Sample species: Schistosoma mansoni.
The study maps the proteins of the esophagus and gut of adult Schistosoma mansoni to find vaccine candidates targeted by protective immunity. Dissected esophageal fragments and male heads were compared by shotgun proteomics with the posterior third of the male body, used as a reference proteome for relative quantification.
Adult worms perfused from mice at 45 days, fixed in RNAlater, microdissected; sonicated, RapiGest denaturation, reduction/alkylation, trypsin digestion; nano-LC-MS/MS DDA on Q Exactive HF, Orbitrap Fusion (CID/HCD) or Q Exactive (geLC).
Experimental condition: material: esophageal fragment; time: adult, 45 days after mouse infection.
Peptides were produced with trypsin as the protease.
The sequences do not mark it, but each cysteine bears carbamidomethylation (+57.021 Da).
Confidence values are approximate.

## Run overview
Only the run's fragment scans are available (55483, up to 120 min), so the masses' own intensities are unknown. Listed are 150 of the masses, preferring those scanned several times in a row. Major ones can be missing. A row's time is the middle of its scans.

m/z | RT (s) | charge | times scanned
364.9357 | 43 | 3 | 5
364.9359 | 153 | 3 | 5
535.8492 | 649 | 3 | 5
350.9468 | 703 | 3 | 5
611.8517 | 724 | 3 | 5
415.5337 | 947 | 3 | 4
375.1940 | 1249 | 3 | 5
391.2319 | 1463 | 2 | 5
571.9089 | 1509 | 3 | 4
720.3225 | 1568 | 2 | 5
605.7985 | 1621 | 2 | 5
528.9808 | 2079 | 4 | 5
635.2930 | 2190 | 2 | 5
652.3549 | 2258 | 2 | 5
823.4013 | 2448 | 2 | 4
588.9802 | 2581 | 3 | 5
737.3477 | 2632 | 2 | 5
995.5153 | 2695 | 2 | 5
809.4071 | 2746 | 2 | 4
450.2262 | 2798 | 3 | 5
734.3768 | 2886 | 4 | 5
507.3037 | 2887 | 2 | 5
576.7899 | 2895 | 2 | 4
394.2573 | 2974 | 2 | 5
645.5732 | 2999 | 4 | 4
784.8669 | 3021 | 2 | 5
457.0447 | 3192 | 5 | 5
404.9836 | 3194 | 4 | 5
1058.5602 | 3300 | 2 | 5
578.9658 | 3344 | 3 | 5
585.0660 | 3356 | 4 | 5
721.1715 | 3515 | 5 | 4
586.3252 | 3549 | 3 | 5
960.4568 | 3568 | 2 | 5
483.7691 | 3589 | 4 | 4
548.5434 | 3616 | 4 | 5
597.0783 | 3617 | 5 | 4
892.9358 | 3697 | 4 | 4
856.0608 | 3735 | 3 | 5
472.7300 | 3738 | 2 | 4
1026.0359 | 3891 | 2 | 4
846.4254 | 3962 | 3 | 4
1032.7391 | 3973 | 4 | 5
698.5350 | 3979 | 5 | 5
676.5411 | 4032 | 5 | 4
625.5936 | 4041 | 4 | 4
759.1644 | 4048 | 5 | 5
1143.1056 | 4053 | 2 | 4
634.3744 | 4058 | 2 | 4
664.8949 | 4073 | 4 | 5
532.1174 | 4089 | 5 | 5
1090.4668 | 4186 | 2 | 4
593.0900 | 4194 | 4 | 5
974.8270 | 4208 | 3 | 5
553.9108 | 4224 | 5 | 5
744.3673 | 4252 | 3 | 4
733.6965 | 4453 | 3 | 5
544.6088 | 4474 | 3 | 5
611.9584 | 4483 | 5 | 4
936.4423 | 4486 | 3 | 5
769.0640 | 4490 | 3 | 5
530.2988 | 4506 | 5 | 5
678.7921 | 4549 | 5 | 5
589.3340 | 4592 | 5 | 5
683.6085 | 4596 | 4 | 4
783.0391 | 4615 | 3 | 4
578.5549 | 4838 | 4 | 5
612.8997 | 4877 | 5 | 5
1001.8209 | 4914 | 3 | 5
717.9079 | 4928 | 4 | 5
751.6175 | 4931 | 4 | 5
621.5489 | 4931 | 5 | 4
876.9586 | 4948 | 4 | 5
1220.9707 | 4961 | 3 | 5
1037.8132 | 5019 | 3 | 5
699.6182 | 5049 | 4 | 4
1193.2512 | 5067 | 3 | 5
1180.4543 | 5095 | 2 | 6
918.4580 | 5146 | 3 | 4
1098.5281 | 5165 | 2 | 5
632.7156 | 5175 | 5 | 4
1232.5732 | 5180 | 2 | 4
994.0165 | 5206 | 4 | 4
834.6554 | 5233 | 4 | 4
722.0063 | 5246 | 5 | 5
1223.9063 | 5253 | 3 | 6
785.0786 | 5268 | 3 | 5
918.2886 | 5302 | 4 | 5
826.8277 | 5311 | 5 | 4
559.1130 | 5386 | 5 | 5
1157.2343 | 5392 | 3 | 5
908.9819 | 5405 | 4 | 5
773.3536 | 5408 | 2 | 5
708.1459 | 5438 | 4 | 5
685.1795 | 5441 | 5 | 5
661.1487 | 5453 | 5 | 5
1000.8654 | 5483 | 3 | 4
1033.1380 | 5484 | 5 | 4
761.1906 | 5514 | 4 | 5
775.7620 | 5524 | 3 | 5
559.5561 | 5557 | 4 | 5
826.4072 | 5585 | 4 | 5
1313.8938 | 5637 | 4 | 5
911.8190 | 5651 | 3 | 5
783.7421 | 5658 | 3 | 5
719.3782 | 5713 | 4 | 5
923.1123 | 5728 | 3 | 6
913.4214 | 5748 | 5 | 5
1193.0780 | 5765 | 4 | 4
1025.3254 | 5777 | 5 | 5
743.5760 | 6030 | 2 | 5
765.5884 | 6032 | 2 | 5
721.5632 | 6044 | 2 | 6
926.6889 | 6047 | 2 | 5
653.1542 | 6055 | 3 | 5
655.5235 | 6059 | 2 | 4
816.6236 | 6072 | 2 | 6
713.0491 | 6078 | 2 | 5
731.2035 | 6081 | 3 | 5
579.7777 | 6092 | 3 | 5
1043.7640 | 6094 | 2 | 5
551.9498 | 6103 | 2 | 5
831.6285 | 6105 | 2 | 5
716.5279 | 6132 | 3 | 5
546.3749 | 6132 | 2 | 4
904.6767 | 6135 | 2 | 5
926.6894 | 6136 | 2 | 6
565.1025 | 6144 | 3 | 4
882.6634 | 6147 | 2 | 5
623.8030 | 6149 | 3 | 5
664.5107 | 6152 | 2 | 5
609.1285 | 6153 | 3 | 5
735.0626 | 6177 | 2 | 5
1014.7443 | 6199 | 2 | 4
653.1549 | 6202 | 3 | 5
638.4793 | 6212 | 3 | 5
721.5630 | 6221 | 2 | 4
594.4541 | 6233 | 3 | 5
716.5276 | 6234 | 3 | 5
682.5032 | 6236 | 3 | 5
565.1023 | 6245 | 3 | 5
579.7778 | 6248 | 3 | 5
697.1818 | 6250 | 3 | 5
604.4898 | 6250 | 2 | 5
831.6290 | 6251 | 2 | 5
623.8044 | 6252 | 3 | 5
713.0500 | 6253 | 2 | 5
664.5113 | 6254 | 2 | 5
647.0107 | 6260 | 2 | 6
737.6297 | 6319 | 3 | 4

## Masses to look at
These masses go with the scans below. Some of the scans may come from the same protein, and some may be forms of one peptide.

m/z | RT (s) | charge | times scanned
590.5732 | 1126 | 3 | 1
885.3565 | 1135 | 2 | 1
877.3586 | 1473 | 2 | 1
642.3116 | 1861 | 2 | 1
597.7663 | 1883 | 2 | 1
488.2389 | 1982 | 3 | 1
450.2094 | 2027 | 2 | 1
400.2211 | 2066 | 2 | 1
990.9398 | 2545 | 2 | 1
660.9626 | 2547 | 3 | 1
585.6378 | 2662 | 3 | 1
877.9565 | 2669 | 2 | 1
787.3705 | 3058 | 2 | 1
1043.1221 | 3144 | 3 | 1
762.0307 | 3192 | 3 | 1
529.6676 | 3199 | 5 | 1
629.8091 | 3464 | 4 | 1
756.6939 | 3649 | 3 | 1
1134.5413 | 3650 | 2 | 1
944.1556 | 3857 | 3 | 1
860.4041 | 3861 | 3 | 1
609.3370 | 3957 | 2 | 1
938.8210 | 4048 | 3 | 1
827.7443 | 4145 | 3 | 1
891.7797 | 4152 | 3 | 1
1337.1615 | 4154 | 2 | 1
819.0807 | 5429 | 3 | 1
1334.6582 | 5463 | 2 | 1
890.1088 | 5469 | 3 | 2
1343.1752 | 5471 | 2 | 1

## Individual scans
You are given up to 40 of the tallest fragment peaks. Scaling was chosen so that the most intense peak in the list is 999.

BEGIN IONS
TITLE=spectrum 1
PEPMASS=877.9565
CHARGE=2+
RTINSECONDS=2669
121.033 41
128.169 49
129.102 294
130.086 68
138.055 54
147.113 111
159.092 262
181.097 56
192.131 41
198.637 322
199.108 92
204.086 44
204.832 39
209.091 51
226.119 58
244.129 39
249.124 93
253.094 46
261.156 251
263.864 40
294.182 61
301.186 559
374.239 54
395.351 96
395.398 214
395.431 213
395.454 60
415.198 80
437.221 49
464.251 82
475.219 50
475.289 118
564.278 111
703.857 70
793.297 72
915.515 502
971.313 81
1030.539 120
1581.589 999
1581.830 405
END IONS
Top hit: FEPTLHDPTIETINK
Estimated confidence: highly likely
Protein: TROVE domain-containing protein (A0A5K4F375)
Matched peaks: {"147.113": "y1", "261.156": "y2", "374.239": "y3", "475.289": "y4", "915.515": "y8", "1030.539": "y9", "475.219": "b4", "129.102": "y1-H2O", "130.086": "y1-NH3", "244.129": "y2-NH3", "249.124": "a2", "564.278": "internal PTLHD"}

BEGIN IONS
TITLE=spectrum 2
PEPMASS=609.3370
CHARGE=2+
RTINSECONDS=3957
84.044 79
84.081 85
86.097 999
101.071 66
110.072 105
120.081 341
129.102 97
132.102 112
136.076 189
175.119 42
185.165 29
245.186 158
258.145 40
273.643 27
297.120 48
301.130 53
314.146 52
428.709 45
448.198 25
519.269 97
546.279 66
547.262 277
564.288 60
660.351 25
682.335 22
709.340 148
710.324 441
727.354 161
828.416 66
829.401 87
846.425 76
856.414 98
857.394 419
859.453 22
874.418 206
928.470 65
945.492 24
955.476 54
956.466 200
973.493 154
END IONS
Top hit: QGQIHYFVLL
Estimated confidence: almost certain
Protein: TROVE domain-containing protein (A0A5K4F375)
Matched peaks: {"132.102": "y1", "245.186": "y2", "314.146": "b3", "564.288": "b5", "727.354": "b6", "874.418": "b7", "973.493": "b8", "297.120": "b3-NH3", "546.279": "b5-H2O", "547.262": "b5-NH3", "273.643": "b5-H2O²⁺", "709.340": "b6-H2O", "710.324": "b6-NH3", "856.414": "b7-H2O", "857.394": "b7-NH3", "428.709": "b7-H2O²⁺", "955.476": "b8-H2O", "956.466": "b8-NH3", "101.071": "a1", "846.425": "a7", "945.492": "a8", "301.130": "internal HY", "448.198": "internal HYF", "84.044": "Q-NH3 immonium", "86.097": "L/I immonium", "110.072": "H immonium", "120.081": "F immonium", "136.076": "Y immonium"}

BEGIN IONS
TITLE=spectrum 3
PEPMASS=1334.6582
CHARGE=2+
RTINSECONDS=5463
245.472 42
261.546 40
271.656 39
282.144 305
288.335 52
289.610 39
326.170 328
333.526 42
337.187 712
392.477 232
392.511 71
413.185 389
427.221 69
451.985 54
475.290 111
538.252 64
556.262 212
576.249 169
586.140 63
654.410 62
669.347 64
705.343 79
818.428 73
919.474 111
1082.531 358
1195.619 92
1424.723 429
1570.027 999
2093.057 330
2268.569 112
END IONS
Top hit: [Gln->pyro-Glu]-QVAMYPVETEITQLYTLDDSQLK
Estimated confidence: highly likely
Protein: TROVE domain-containing protein (A0A5K4F375)
Matched peaks: {"475.290": "y4", "705.343": "y6", "818.428": "y7", "919.474": "y8", "1082.531": "y9", "1195.619": "y10", "1424.723": "y12", "2093.057": "y18", "282.144": "b3", "413.185": "b4", "576.249": "b5", "326.170": "internal PVE", "427.221": "internal PVET", "556.262": "internal PVETE", "669.347": "internal PVETEI"}

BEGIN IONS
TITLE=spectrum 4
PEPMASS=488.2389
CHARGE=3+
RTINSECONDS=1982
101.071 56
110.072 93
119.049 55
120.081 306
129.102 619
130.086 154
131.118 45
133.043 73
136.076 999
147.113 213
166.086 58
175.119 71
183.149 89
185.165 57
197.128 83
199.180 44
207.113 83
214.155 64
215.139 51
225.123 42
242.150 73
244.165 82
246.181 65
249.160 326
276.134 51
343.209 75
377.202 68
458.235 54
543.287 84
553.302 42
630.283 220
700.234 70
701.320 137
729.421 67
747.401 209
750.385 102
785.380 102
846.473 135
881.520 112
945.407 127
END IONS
Top hit: YLQLCGTHDEVK
Estimated confidence: highly likely
Protein: TROVE domain-containing protein (A0A5K4F375)
Matched peaks: {"147.113": "y1", "246.181": "y2", "785.380": "y7", "945.407": "y8", "129.102": "y1-H2O", "130.086": "y1-NH3", "249.160": "a2", "101.071": "Q immonium", "110.072": "H immonium", "133.043": "C(cam) immonium", "136.076": "Y immonium"}

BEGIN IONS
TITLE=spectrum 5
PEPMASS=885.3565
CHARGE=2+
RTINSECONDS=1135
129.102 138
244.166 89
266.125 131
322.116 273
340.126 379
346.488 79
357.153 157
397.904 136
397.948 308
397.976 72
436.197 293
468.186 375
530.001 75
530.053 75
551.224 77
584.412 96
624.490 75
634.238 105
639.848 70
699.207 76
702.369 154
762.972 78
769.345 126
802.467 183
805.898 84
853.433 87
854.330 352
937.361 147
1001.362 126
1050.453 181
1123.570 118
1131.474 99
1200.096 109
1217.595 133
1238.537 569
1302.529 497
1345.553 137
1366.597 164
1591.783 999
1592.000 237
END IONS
Top hit: SDHQSTLM[Oxidation]SSEDCTR
Estimated confidence: highly likely
Protein: TROVE domain-containing protein (A0A5K4F375)
Matched peaks: {"436.197": "y3", "551.224": "y4", "854.330": "y7", "1001.362": "y8", "1302.529": "y11", "340.126": "b3", "468.186": "b4", "769.345": "b7", "937.361": "y8-CH4SO", "1050.453": "y9-CH4SO", "1238.537": "y11-CH4SO", "1366.597": "y12-CH4SO", "322.116": "b3-H2O"}

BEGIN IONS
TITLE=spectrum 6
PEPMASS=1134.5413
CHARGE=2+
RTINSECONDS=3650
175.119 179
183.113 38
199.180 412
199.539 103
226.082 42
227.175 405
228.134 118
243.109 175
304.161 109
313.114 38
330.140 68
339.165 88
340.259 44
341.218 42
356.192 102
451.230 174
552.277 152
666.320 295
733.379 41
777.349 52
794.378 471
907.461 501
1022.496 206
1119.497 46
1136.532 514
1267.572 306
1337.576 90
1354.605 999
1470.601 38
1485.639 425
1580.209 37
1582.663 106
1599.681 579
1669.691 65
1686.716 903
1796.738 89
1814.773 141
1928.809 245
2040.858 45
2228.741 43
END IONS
Top hit: IILNQSNMSMNDIQNTFER
Estimated confidence: almost certain
Protein: TROVE domain-containing protein (A0A5K4F375)
Matched peaks: {"175.119": "y1", "304.161": "y2", "451.230": "y3", "552.277": "y4", "666.320": "y5", "794.378": "y6", "907.461": "y7", "1022.496": "y8", "1136.532": "y9", "1267.572": "y10", "1354.605": "y11", "1485.639": "y12", "1599.681": "y13", "1686.716": "y14", "1814.773": "y15", "1928.809": "y16", "227.175": "b2", "340.259": "b3", "777.349": "y6-NH3", "1119.497": "y9-NH3", "1337.576": "y11-NH3", "1582.663": "y13-NH3", "1669.691": "y14-NH3", "199.180": "a2", "228.134": "internal LN", "243.109": "internal NQ", "330.140": "internal NQS", "341.218": "internal ILN", "356.192": "internal LNQ"}

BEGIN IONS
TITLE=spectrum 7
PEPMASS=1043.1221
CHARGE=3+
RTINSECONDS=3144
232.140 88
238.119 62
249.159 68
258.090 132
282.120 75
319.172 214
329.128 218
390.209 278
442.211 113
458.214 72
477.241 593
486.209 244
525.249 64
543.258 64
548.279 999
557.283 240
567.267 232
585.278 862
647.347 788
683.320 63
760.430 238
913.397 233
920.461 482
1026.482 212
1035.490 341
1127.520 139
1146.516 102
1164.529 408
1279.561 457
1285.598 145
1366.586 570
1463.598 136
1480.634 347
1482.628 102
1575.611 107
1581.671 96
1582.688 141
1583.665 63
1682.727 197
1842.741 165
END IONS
Top hit: GHSGFVPCALTSACTTNSDEDCIVASASGR
Estimated confidence: almost certain
Protein: TROVE domain-containing protein (A0A5K4F375)
Matched peaks: {"232.140": "y2", "319.172": "y3", "390.209": "y4", "477.241": "y5", "548.279": "y6", "647.347": "y7", "760.430": "y8", "920.461": "y9", "1035.490": "y10", "1164.529": "y11", "1279.561": "y12", "1366.586": "y13", "1480.634": "y14", "1581.671": "y15", "1682.727": "y16", "1842.741": "y17", "282.120": "b3", "486.209": "b5", "585.278": "b6", "913.397": "b9", "1026.482": "b10", "1127.520": "b11", "1285.598": "b13", "1146.516": "y11-H2O", "1463.598": "y14-NH3", "567.267": "b6-H2O", "458.214": "a5", "557.283": "a6", "258.090": "internal PC", "329.128": "internal PCA", "442.211": "internal PCAL", "543.258": "internal PCALT", "1582.688": "y15 iso1"}

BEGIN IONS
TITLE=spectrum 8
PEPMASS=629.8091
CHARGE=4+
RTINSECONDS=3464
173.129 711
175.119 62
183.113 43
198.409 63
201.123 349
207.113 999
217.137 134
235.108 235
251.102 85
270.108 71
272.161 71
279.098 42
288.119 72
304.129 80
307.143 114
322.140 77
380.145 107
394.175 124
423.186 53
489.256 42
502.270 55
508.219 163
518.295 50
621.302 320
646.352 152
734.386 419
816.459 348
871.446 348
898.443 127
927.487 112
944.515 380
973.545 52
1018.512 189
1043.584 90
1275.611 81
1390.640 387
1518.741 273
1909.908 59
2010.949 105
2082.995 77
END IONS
Top hit: AYSLATDYLKDEQFHLLNSCK
Estimated confidence: almost certain
Protein: TROVE domain-containing protein (A0A5K4F375)
Matched peaks: {"307.143": "y2", "394.175": "y3", "508.219": "y4", "621.302": "y5", "734.386": "y6", "871.446": "y7", "1018.512": "y8", "1275.611": "y10", "1390.640": "y11", "1518.741": "y12", "1909.908": "y15", "2010.949": "y16", "235.108": "b2", "322.140": "b3", "304.129": "b3-H2O", "207.113": "a2", "173.129": "internal SL-CO", "183.113": "internal SL-H2O", "201.123": "internal SL", "251.102": "internal YS", "270.108": "internal ATD-H2O", "272.161": "internal SLA", "279.098": "internal DY", "288.119": "internal ATD", "380.145": "internal TDY"}

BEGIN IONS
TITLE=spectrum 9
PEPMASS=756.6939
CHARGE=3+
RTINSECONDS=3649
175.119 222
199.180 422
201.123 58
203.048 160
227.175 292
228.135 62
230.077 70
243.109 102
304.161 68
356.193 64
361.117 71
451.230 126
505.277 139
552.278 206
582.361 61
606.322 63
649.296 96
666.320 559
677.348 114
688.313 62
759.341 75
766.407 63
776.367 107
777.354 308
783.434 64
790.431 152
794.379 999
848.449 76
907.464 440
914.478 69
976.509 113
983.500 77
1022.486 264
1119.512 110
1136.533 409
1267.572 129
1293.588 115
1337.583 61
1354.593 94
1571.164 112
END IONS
Same neutral mass as scan 6, in a different charge state and at about the same time. Shared peaks include that scan's y3, y4, y5, y6, y7, y8, y9 and y10.
Top hit: IILNQSNMSMNDIQNTFER
Estimated confidence: almost certain
Protein: TROVE domain-containing protein (A0A5K4F375)
Matched peaks: {"175.119": "y1", "304.161": "y2", "451.230": "y3", "552.278": "y4", "666.320": "y5", "794.379": "y6", "907.464": "y7", "1022.486": "y8", "1136.533": "y9", "1267.572": "y10", "227.175": "b2", "582.361": "b5", "783.434": "b7", "914.478": "b8", "649.296": "y5-NH3", "776.367": "y6-H2O", "777.354": "y6-NH3", "1119.512": "y9-NH3", "1337.583": "y11-NH3", "766.407": "b7-NH3", "983.500": "b9-H2O", "199.180": "a2", "228.135": "internal LN", "230.077": "internal ND", "243.109": "internal NQ", "356.193": "internal LNQ", "361.117": "internal MND"}

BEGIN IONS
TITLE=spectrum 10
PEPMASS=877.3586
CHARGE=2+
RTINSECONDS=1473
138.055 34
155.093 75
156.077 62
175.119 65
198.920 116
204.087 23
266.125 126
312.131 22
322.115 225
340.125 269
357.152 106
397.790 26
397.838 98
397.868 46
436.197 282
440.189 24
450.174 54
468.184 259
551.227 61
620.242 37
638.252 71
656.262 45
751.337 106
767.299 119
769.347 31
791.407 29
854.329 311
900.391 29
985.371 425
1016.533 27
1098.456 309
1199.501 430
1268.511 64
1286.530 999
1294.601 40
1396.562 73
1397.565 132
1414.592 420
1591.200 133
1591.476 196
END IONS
Against scan 5, this peptide measures about 16.00 Da lighter. Recurring here: that scan's b3, b4, b7, y3, y4 and y7. Moved by the same mass: scan 5's y8 to 985.371, y11 to 1286.530.
Top hit: SDHQSTLMSSEDCTR
Estimated confidence: almost certain
Protein: TROVE domain-containing protein (A0A5K4F375)
Matched peaks: {"175.119": "y1", "436.197": "y3", "551.227": "y4", "767.299": "y6", "854.329": "y7", "985.371": "y8", "1098.456": "y9", "1199.501": "y10", "1286.530": "y11", "1414.592": "y12", "340.125": "b3", "468.184": "b4", "656.262": "b6", "769.347": "b7", "900.391": "b8", "1397.565": "y12-NH3", "322.115": "b3-H2O", "450.174": "b4-H2O", "638.252": "b6-H2O", "751.337": "b7-H2O", "312.131": "a3", "440.189": "a4", "266.125": "internal HQ"}

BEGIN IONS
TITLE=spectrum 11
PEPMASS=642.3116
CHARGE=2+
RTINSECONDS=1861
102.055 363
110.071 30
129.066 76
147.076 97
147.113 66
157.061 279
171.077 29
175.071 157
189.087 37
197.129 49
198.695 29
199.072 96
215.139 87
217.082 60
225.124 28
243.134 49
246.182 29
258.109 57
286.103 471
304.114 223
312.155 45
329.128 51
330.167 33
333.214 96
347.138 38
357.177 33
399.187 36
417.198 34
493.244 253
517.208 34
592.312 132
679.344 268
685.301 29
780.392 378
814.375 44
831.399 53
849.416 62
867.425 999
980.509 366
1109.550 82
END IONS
Top hit: SSELSTSVCSVK
Estimated confidence: almost certain
Protein: TROVE domain-containing protein (A0A5K4F375)
Matched peaks: {"147.113": "y1", "246.182": "y2", "333.214": "y3", "493.244": "y4", "592.312": "y5", "679.344": "y6", "780.392": "y7", "867.425": "y8", "980.509": "y9", "1109.550": "y10", "175.071": "b2", "304.114": "b3", "417.198": "b4", "849.416": "y8-H2O", "157.061": "b2-H2O", "286.103": "b3-H2O", "399.187": "b4-H2O", "147.076": "a2", "171.077": "internal ST-H2O", "189.087": "internal ST", "199.072": "internal SE-H2O", "215.139": "internal EL-CO", "217.082": "internal SE", "225.124": "internal EL-H2O", "243.134": "internal EL", "312.155": "internal SEL-H2O", "329.128": "internal SVC-H2O", "330.167": "internal SEL", "347.138": "internal SVC", "102.055": "E immonium"}

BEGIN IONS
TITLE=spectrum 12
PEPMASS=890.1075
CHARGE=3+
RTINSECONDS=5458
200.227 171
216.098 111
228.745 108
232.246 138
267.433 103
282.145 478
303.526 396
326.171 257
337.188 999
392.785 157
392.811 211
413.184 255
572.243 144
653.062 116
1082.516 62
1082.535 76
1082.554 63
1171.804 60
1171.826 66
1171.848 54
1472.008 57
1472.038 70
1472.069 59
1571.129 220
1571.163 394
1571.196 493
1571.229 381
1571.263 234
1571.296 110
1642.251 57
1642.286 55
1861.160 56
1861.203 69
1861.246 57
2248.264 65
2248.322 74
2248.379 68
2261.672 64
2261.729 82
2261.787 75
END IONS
The same neutral mass as scan 3, in a different charge state and at about the same time. Recurring here: that scan's b3, b4 and y9.
Top hit: [Gln->pyro-Glu]-QVAMYPVETEITQLYTLDDSQLK
Estimated confidence: about even
Protein: TROVE domain-containing protein (A0A5K4F375), if the peptide is right
Matched peaks: {"1082.535": "y9", "282.145": "b3", "413.184": "b4"}

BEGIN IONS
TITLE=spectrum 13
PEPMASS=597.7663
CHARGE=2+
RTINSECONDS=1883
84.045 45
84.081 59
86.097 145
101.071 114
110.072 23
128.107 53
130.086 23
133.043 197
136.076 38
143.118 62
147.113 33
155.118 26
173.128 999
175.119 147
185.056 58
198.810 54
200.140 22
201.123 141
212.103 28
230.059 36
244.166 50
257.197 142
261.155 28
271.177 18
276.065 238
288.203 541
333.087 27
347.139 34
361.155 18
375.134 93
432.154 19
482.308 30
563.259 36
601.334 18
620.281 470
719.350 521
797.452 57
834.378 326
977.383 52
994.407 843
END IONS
Top hit: TVCDVGCDIR
Estimated confidence: almost certain
Protein: TROVE domain-containing protein (A0A5K4F375)
Matched peaks: {"175.119": "y1", "288.203": "y2", "563.259": "y4", "620.281": "y5", "719.350": "y6", "834.378": "y7", "994.407": "y8", "201.123": "b2", "361.155": "b3", "271.177": "y2-NH3", "977.383": "y8-NH3", "173.128": "a2", "276.065": "internal CD", "333.087": "internal GCD", "375.134": "internal VCD", "432.154": "internal CDVG", "86.097": "L/I immonium", "133.043": "C(cam) immonium"}

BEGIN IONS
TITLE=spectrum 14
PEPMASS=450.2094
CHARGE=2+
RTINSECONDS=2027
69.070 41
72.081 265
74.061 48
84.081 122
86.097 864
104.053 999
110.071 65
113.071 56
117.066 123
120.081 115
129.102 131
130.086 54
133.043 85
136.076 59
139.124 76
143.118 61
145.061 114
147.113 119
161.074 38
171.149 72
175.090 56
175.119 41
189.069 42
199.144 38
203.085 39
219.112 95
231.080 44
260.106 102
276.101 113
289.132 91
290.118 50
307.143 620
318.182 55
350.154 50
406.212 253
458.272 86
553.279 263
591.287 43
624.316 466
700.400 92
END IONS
Top hit: SGMAFVCK
Estimated confidence: almost certain
Protein: TROVE domain-containing protein (A0A5K4F375)
Matched peaks: {"147.113": "y1", "307.143": "y2", "406.212": "y3", "553.279": "y4", "624.316": "y5", "145.061": "b2", "276.101": "b3", "129.102": "y1-H2O", "130.086": "y1-NH3", "289.132": "y2-H2O", "290.118": "y2-NH3", "117.066": "a2", "161.074": "internal GM-CO", "175.090": "internal MA-CO", "189.069": "internal GM", "203.085": "internal MA", "219.112": "internal AF", "260.106": "internal VC", "318.182": "internal AFV", "350.154": "internal MAF", "72.081": "V immonium", "84.081": "K-NH3 immonium", "104.053": "M immonium", "120.081": "F immonium", "133.043": "C(cam) immonium"}

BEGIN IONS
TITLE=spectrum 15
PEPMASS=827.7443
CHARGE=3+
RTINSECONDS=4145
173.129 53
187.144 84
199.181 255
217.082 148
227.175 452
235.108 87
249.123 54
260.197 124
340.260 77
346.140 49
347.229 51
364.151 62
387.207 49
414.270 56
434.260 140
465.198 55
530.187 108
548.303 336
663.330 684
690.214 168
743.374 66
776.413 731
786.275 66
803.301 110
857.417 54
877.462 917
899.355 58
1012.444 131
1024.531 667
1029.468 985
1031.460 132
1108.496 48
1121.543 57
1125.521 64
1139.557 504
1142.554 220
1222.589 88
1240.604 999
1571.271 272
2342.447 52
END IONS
Top hit: ILICNENGDLVTDFTLDNSSIK
Estimated confidence: almost certain
Protein: TROVE domain-containing protein (A0A5K4F375)
Matched peaks: {"260.197": "y2", "347.229": "y3", "434.260": "y4", "548.303": "y5", "663.330": "y6", "776.413": "y7", "877.462": "y8", "1024.531": "y9", "1139.557": "y10", "1240.604": "y11", "227.175": "b2", "340.260": "b3", "743.374": "b6", "857.417": "b7", "1029.468": "b9", "1142.554": "b10", "1121.543": "y10-H2O", "1222.589": "y11-H2O", "1012.444": "b9-NH3", "1125.521": "b10-NH3", "199.181": "a2", "217.082": "internal TD", "249.123": "internal FT", "346.140": "internal TDF-H2O", "364.151": "internal TDF", "387.207": "internal LIC", "465.198": "internal TDFT"}

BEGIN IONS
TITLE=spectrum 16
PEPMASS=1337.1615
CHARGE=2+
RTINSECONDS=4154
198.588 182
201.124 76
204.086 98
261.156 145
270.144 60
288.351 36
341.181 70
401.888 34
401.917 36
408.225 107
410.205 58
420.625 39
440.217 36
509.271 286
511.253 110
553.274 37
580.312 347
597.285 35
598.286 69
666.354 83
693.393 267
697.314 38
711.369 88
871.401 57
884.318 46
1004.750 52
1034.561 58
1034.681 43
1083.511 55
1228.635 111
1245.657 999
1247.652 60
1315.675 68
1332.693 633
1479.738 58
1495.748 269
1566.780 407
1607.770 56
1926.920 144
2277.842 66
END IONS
Top hit: SLSASTSLCSLAYSPNGGNILATFNK
Estimated confidence: highly likely
Protein: TROVE domain-containing protein (A0A5K4F375)
Matched peaks: {"261.156": "y2", "408.225": "y3", "509.271": "y4", "580.312": "y5", "693.393": "y6", "1034.561": "y10", "1245.657": "y12", "1332.693": "y13", "1495.748": "y14", "1566.780": "y15", "1926.920": "y18", "201.124": "b2", "1228.635": "y12-NH3", "1315.675": "y13-NH3", "270.144": "b3-H2O", "341.181": "b4-H2O", "553.274": "internal PNGGNI"}

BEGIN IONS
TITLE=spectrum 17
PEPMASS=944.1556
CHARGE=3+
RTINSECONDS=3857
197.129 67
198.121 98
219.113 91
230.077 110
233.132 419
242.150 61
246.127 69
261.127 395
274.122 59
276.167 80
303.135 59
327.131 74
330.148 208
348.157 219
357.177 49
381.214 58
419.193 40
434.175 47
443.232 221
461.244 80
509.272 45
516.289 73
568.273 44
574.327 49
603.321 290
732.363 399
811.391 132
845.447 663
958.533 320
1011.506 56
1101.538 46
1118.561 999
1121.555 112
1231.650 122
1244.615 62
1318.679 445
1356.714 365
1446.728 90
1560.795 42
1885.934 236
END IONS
Top hit: M[Oxidation]LSIIQDKPNDLQSICILESNINR
Estimated confidence: almost certain
Protein: TROVE domain-containing protein (A0A5K4F375)
Matched peaks: {"516.289": "y4", "603.321": "y5", "732.363": "y6", "845.447": "y7", "958.533": "y8", "1118.561": "y9", "1231.650": "y10", "1318.679": "y11", "1446.728": "y12", "1885.934": "y16", "261.127": "b2", "348.157": "b3", "461.244": "b4", "574.327": "b5", "1101.538": "y9-NH3", "197.129": "b2-CH4SO", "330.148": "b3-H2O", "443.232": "b4-H2O", "233.132": "a2", "230.077": "internal ND", "242.150": "internal IQ", "246.127": "internal IC-CO", "274.122": "internal IC", "327.131": "internal PND", "357.177": "internal IQD", "568.273": "internal PNDLQ"}

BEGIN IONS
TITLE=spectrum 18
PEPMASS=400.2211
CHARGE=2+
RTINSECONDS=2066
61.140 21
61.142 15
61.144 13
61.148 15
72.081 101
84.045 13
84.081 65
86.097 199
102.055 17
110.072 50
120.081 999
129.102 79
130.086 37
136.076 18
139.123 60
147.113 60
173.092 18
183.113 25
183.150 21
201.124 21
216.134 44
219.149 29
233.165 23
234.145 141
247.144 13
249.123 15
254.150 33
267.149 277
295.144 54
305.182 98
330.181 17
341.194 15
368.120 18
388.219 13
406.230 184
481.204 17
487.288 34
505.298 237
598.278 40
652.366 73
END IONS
Top hit: FFVTASK
Estimated confidence: almost certain
Protein: TROVE domain-containing protein (A0A5K4F375)
Matched peaks: {"147.113": "y1", "234.145": "y2", "305.182": "y3", "406.230": "y4", "505.298": "y5", "652.366": "y6", "295.144": "b2", "129.102": "y1-H2O", "130.086": "y1-NH3", "216.134": "y2-H2O", "388.219": "y4-H2O", "487.288": "y5-H2O", "267.149": "a2", "173.092": "internal TA", "183.113": "internal VT-H2O", "201.124": "internal VT", "219.149": "internal FV-CO", "247.144": "internal FV", "72.081": "V immonium", "84.081": "K-NH3 immonium", "120.081": "F immonium"}

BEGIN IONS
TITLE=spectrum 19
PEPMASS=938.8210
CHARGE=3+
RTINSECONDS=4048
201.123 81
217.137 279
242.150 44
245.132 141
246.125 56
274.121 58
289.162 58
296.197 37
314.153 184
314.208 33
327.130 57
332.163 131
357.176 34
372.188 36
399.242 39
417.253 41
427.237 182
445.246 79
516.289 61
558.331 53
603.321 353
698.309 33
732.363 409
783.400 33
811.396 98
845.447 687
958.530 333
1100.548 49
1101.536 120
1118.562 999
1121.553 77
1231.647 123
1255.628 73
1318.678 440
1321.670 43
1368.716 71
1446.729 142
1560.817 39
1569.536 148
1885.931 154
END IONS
Against scan 17, this peptide measures about 16.00 Da lighter. Shared peaks include that scan's y6, y7, y8, y9, y10, y11, y12 and y16. Shifted by that mass: that scan's b4 to 445.246, b5 to 558.331.
Top hit: MLSIIQDKPNDLQSICILESNINR
Estimated confidence: almost certain
Protein: TROVE domain-containing protein (A0A5K4F375)
Matched peaks: {"289.162": "y2", "516.289": "y4", "603.321": "y5", "732.363": "y6", "845.447": "y7", "958.530": "y8", "1118.562": "y9", "1231.647": "y10", "1318.678": "y11", "1446.729": "y12", "1885.931": "y16", "245.132": "b2", "332.163": "b3", "445.246": "b4", "558.331": "b5", "1255.628": "b11", "1368.716": "b12", "1100.548": "y9-H2O", "1101.536": "y9-NH3", "314.153": "b3-H2O", "427.237": "b4-H2O", "783.400": "b7-H2O", "217.137": "a2", "417.253": "a4", "201.123": "internal LS", "242.150": "internal IQ", "246.125": "internal IC-CO", "274.121": "internal IC", "296.197": "internal LSI-H2O", "314.208": "internal LSI", "327.130": "internal PND", "357.176": "internal IQD", "372.188": "internal QDK"}

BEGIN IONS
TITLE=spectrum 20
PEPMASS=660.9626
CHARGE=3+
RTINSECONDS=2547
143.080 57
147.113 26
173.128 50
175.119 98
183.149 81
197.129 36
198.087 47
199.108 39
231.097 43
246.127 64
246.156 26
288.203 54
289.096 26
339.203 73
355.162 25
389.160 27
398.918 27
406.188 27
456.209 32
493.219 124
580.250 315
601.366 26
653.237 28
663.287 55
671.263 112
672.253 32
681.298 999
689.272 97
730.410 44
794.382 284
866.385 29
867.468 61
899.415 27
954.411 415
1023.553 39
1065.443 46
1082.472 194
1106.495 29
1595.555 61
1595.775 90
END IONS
Top hit: AATEDNSPIQCITSSCAR
Estimated confidence: almost certain
Protein: TROVE domain-containing protein (A0A5K4F375)
Matched peaks: {"175.119": "y1", "246.156": "y2", "406.188": "y3", "493.219": "y4", "580.250": "y5", "681.298": "y6", "794.382": "y7", "954.411": "y8", "1082.472": "y9", "143.080": "b2", "689.272": "b7", "899.415": "b9", "389.160": "y3-NH3", "663.287": "y6-H2O", "1065.443": "y9-NH3", "355.162": "b4-H2O", "671.263": "b7-H2O", "672.253": "b7-NH3", "231.097": "internal TE", "289.096": "internal QC", "339.203": "internal PIQ"}

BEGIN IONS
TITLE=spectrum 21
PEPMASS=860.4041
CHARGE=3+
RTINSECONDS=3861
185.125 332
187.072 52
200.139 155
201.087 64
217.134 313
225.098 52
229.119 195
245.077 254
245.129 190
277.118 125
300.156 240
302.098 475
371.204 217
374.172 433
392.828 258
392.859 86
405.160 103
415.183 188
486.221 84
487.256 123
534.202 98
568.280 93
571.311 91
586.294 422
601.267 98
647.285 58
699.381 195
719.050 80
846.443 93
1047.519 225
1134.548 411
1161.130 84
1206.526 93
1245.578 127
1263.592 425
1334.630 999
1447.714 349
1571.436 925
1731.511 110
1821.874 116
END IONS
Top hit: ALDEGLCPFELAESNSFISQHSK
Estimated confidence: almost certain
Protein: Cytosolic Fe-S cluster assembly factor NUBP1 homolog (A0A5K4F7V1)
Matched peaks: {"371.204": "y3", "586.294": "y5", "699.381": "y6", "846.443": "y7", "1047.519": "y9", "1134.548": "y10", "1263.592": "y11", "1334.630": "y12", "1447.714": "y13", "185.125": "b2", "300.156": "b3", "486.221": "b5", "1245.578": "b11", "568.280": "y5-H2O", "187.072": "internal EG", "201.087": "internal AE", "217.134": "internal PF-CO", "225.098": "internal HS", "229.119": "internal LD", "245.077": "internal DE", "245.129": "internal PF", "277.118": "internal FE", "302.098": "internal DEG", "374.172": "internal PFE", "405.160": "internal CPF", "415.183": "internal LDEG", "487.256": "internal PFEL", "534.202": "internal CPFE"}

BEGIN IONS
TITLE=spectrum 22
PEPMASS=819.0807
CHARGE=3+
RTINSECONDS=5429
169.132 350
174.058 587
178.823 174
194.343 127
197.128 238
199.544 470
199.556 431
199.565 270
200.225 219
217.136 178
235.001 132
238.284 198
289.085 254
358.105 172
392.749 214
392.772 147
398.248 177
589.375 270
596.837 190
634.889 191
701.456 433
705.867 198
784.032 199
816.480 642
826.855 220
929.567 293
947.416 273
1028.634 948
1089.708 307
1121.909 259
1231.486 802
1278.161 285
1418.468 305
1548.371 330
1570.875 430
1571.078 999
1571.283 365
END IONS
Top hit: NYSSWPSVVYEDVIKYAHGLK
Estimated confidence: about even
Protein: Dynein beta chain, ciliary (A0A5K4F208), if the peptide is right
Matched peaks: {"816.480": "y7", "929.567": "y8", "1028.634": "y9"}

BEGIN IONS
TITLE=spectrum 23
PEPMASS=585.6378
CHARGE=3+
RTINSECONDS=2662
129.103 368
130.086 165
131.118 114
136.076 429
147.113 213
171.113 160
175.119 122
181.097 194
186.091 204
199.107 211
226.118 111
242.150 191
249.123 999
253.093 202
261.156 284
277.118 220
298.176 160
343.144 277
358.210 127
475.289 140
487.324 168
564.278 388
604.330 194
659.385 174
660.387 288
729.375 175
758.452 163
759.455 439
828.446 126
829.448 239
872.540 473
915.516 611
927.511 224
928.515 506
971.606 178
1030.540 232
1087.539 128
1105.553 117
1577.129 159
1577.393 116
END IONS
Same neutral mass as scan 1, in a different charge state and at about the same time. The peaks in common include scan 1's y1, y2, y4, y8 and y9.
Top hit: FEPTLHDPTIETINK
Estimated confidence: almost certain
Protein: TROVE domain-containing protein (A0A5K4F375)
Matched peaks: {"147.113": "y1", "261.156": "y2", "475.289": "y4", "604.330": "y5", "915.516": "y8", "1030.540": "y9", "277.118": "b2", "129.103": "y1-H2O", "130.086": "y1-NH3", "249.123": "a2", "564.278": "internal PTLHD"}

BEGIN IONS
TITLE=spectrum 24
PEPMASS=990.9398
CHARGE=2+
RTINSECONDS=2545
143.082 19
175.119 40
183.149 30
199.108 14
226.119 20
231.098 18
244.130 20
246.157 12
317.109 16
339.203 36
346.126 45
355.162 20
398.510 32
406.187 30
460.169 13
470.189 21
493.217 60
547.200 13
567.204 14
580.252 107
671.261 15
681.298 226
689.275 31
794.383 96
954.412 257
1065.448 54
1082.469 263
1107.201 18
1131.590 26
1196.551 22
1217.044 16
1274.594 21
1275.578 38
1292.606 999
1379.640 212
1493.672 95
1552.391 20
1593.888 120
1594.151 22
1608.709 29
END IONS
Same neutral mass as scan 20, at another charge and at about the same time. Recurring here: that scan's y2, y3, y4, y5, y6, y7, y8 and y9.
Top hit: AATEDNSPIQCITSSCAR
Estimated confidence: almost certain
Protein: TROVE domain-containing protein (A0A5K4F375)
Matched peaks: {"175.119": "y1", "246.157": "y2", "406.187": "y3", "493.217": "y4", "580.252": "y5", "681.298": "y6", "794.383": "y7", "954.412": "y8", "1082.469": "y9", "1292.606": "y11", "1379.640": "y12", "1493.672": "y13", "1608.709": "y14", "143.082": "b2", "244.130": "b3", "689.275": "b7", "1065.448": "y9-NH3", "1274.594": "y11-H2O", "1275.578": "y11-NH3", "226.119": "b3-H2O", "355.162": "b4-H2O", "470.189": "b5-H2O", "671.261": "b7-H2O", "231.098": "internal TE", "317.109": "internal DNS", "339.203": "internal PIQ", "346.126": "internal TED", "460.169": "internal TEDN"}

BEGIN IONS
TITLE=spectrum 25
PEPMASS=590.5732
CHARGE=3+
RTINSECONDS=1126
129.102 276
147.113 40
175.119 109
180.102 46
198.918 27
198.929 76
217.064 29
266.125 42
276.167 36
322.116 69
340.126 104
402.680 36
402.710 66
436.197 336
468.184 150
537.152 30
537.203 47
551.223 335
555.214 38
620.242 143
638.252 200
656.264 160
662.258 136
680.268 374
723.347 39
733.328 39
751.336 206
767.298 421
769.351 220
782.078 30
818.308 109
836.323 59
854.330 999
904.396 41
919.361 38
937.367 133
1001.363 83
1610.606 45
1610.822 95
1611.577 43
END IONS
Same neutral mass as scan 5, at another charge and at about the same time. Recurring here: that scan's b3, b4, b7, y3, y4, y7 and y8.
Top hit: SDHQSTLM[Oxidation]SSEDCTR
Estimated confidence: almost certain
Protein: TROVE domain-containing protein (A0A5K4F375)
Matched peaks: {"175.119": "y1", "276.167": "y2", "436.197": "y3", "551.223": "y4", "680.268": "y5", "767.298": "y6", "854.330": "y7", "1001.363": "y8", "340.126": "b3", "468.184": "b4", "555.214": "b5", "656.264": "b6", "769.351": "b7", "662.258": "y5-H2O", "836.323": "y7-H2O", "937.367": "y8-CH4SO", "322.116": "b3-H2O", "537.203": "b5-H2O", "638.252": "b6-H2O", "751.336": "b7-H2O", "266.125": "internal HQ"}

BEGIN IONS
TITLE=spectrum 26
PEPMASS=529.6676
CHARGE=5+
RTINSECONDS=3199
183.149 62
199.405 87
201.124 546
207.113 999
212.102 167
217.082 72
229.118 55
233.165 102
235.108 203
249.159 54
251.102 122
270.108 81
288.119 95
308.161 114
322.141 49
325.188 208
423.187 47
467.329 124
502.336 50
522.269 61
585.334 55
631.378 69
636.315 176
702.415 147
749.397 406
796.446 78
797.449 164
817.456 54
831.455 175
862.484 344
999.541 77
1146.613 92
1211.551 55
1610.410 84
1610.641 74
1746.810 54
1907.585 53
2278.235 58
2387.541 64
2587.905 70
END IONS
Relative to scan 8, this peptide measures about 128.09 Da heavier. Recurring here: that scan's b2 and b3. Shifted by that mass: scan 8's y3 to 522.269 (y4 here), y4 to 636.315 (y5 here), y5 to 749.397 (y6 here), y6 to 862.484 (y7 here), y7 to 999.541 (y8 here).
Top hit: AYSLATDYLKDEQFHLLNSCKK
Estimated confidence: highly likely
Protein: TROVE domain-containing protein (A0A5K4F375)
Matched peaks: {"522.269": "y4", "636.315": "y5", "749.397": "y6", "862.484": "y7", "999.541": "y8", "1146.613": "y9", "235.108": "b2", "322.141": "b3", "207.113": "a2", "201.124": "internal SL", "217.082": "internal TD", "251.102": "internal YS", "270.108": "internal ATD-H2O", "288.119": "internal ATD"}
Probably co-isolated: DLEAETLLR [z=2] - b2 229.118, y4 502.336, y5 631.378, y6 702.415, y7 831.455

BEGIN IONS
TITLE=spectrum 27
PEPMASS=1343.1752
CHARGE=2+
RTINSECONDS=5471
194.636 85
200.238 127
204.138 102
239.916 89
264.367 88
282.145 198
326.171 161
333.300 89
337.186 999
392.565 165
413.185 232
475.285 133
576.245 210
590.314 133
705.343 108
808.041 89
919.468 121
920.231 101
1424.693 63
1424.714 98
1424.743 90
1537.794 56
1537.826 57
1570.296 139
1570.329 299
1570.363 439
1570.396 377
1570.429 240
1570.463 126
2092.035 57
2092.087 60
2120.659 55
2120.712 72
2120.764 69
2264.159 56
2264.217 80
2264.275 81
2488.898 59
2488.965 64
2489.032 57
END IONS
Compared with scan 3, this peptide measures about 17.03 Da heavier. Recurring here: that scan's y4, y6, y8 and y12.
Top hit: QVAMYPVETEITQLYTLDDSQLK
Estimated confidence: highly likely
Protein: TROVE domain-containing protein (A0A5K4F375)
Matched peaks: {"475.285": "y4", "590.314": "y5", "705.343": "y6", "919.468": "y8", "1424.714": "y12", "1537.826": "y13", "282.145": "b3-NH3", "413.185": "b4-NH3", "576.245": "b5-NH3", "326.171": "internal PVE"}

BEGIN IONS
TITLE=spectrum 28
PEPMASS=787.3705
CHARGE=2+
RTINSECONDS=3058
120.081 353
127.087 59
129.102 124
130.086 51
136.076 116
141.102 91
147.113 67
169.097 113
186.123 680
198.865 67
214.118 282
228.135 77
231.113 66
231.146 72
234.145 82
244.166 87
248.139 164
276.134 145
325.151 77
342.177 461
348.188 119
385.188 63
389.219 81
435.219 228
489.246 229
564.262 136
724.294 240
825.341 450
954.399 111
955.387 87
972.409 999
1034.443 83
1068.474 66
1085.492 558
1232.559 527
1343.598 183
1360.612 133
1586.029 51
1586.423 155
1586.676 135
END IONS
Top hit: NVQFIFTCESNSK
Estimated confidence: almost certain
Protein: TROVE domain-containing protein (A0A5K4F375)
Matched peaks: {"147.113": "y1", "234.145": "y2", "348.188": "y3", "435.219": "y4", "564.262": "y5", "724.294": "y6", "825.341": "y7", "972.409": "y8", "1085.492": "y9", "1232.559": "y10", "1360.612": "y11", "214.118": "b2", "342.177": "b3", "489.246": "b4", "129.102": "y1-H2O", "130.086": "y1-NH3", "954.399": "y8-H2O", "955.387": "y8-NH3", "1068.474": "y9-NH3", "1343.598": "y11-NH3", "325.151": "b3-NH3", "186.123": "a2", "228.135": "internal VQ", "248.139": "internal QF-CO", "276.134": "internal QF", "389.219": "internal QFI", "120.081": "F immonium"}

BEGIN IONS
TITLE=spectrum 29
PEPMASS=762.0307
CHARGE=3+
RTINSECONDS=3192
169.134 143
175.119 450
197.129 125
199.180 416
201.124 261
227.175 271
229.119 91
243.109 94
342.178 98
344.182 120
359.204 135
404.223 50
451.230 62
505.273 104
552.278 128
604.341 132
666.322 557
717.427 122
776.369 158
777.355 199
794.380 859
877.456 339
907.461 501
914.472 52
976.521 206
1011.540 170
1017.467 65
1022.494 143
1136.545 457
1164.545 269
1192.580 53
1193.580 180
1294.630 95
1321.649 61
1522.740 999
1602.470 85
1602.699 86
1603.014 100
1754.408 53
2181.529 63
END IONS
Compared with scan 6, the neutral mass is about 16.00 Da heavier. Shared peaks include that scan's b2, y1, y3, y4, y5, y6, y7 and y8.
Top hit: IILNQSNMSM[Oxidation]NDIQNTFER
Estimated confidence: more likely than not
Alternatives: IILNQSNM[Oxidation]SMNDIQNTFER (less likely)
Localization is not certain.
Protein: TROVE domain-containing protein (A0A5K4F375)
Matched peaks (best match): {"175.119": "y1", "451.230": "y3", "552.278": "y4", "666.322": "y5", "794.380": "y6", "907.461": "y7", "1022.494": "y8", "227.175": "b2", "914.472": "b8", "776.369": "y6-H2O", "777.355": "y6-NH3", "199.180": "a2", "201.124": "internal DI-CO", "229.119": "internal DI", "243.109": "internal NQ"}

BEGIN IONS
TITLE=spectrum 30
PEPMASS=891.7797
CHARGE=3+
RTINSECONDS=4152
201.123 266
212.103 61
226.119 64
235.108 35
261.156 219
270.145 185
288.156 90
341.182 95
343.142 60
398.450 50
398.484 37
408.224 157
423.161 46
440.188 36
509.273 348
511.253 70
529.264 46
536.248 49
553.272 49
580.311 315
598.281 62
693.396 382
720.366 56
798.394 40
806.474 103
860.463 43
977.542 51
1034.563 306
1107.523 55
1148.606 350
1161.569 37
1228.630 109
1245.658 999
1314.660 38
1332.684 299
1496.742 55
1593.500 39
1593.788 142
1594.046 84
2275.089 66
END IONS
Same neutral mass as scan 16, in a different charge state and at about the same time. Shared peaks include that scan's y2, y3, y4, y5, y6, y10, y12 and y13.
Top hit: SLSASTSLCSLAYSPNGGNILATFNK
Estimated confidence: almost certain
Protein: TROVE domain-containing protein (A0A5K4F375)
Matched peaks: {"261.156": "y2", "408.224": "y3", "509.273": "y4", "580.311": "y5", "693.396": "y6", "806.474": "y7", "977.542": "y9", "1034.563": "y10", "1148.606": "y11", "1245.658": "y12", "1332.684": "y13", "201.123": "b2", "288.156": "b3", "1228.630": "y12-NH3", "270.145": "b3-H2O", "341.182": "b4-H2O", "529.264": "b6-H2O", "212.103": "internal PN", "235.108": "internal AY", "440.188": "internal PNGGN", "553.272": "internal PNGGNI"}

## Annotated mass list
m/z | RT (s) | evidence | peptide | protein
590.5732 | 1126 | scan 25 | SDHQSTLM[Oxidation]SSEDCTR | TROVE domain-containing protein (A0A5K4F375)
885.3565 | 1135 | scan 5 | SDHQSTLM[Oxidation]SSEDCTR | TROVE domain-containing protein (A0A5K4F375)
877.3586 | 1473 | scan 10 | SDHQSTLMSSEDCTR | TROVE domain-containing protein (A0A5K4F375)
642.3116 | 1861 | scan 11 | SSELSTSVCSVK | TROVE domain-containing protein (A0A5K4F375)
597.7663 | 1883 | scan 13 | TVCDVGCDIR | TROVE domain-containing protein (A0A5K4F375)
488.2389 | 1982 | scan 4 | YLQLCGTHDEVK | TROVE domain-containing protein (A0A5K4F375)
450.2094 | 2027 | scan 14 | SGMAFVCK | TROVE domain-containing protein (A0A5K4F375)
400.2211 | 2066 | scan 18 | FFVTASK | TROVE domain-containing protein (A0A5K4F375)
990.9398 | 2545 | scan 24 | AATEDNSPIQCITSSCAR | TROVE domain-containing protein (A0A5K4F375)
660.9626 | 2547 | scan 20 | AATEDNSPIQCITSSCAR | TROVE domain-containing protein (A0A5K4F375)
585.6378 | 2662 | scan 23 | FEPTLHDPTIETINK | TROVE domain-containing protein (A0A5K4F375)
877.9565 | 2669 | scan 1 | FEPTLHDPTIETINK | TROVE domain-containing protein (A0A5K4F375)
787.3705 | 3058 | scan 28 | NVQFIFTCESNSK | TROVE domain-containing protein (A0A5K4F375)
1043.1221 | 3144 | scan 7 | GHSGFVPCALTSACTTNSDEDCIVASASGR | TROVE domain-containing protein (A0A5K4F375)
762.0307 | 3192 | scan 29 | IILNQSNMSM[Oxidation]NDIQNTFER (site uncertain) | TROVE domain-containing protein (A0A5K4F375)
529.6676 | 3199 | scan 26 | AYSLATDYLKDEQFHLLNSCKK | TROVE domain-containing protein (A0A5K4F375)
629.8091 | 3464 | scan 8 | AYSLATDYLKDEQFHLLNSCK | TROVE domain-containing protein (A0A5K4F375)
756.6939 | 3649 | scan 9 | IILNQSNMSMNDIQNTFER | TROVE domain-containing protein (A0A5K4F375)
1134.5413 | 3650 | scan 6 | IILNQSNMSMNDIQNTFER | TROVE domain-containing protein (A0A5K4F375)
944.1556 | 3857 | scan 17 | M[Oxidation]LSIIQDKPNDLQSICILESNINR | TROVE domain-containing protein (A0A5K4F375)
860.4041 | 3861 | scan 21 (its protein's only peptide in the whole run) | ALDEGLCPFELAESNSFISQHSK | Cytosolic Fe-S cluster assembly factor NUBP1 homolog (A0A5K4F7V1) (rests on one peptide)
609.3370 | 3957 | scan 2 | QGQIHYFVLL | TROVE domain-containing protein (A0A5K4F375)
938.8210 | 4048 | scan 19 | MLSIIQDKPNDLQSICILESNINR | TROVE domain-containing protein (A0A5K4F375)
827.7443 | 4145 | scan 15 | ILICNENGDLVTDFTLDNSSIK | TROVE domain-containing protein (A0A5K4F375)
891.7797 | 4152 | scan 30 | SLSASTSLCSLAYSPNGGNILATFNK | TROVE domain-containing protein (A0A5K4F375)
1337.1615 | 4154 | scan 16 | SLSASTSLCSLAYSPNGGNILATFNK | TROVE domain-containing protein (A0A5K4F375)
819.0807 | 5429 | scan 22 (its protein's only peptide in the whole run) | NYSSWPSVVYEDVIKYAHGLK (uncertain) | Dynein beta chain, ciliary (A0A5K4F208), if the peptide is right (rests on one peptide)
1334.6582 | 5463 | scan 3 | [Gln->pyro-Glu]-QVAMYPVETEITQLYTLDDSQLK | TROVE domain-containing protein (A0A5K4F375)
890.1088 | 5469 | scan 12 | [Gln->pyro-Glu]-QVAMYPVETEITQLYTLDDSQLK (uncertain) | TROVE domain-containing protein (A0A5K4F375), if the peptide is right
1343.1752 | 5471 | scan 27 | QVAMYPVETEITQLYTLDDSQLK | TROVE domain-containing protein (A0A5K4F375)

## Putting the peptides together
- Scans 1, 2, 3, 4, 5, 6, 7, 8, 9, 10, 11, 13, 14, 15, 16, 17, 18, 19, 20, 23, 24, 25, 26, 27, 28, 29 and 30: 18 peptides of TROVE domain-containing protein (A0A5K4F375). These scans cover residues 1312-1326, 1461-1473, 1545-1556, 1635-1658, 2092-2103, 2162-2187, 2323-2340, 2469-2475, 2630-2644, 2707-2728, 2783-2822, 2944-2962, 3067-3074, 3128-3149, 3201-3223 and 3230-3239 of its 3239 residues. Scan 12 may belong here too.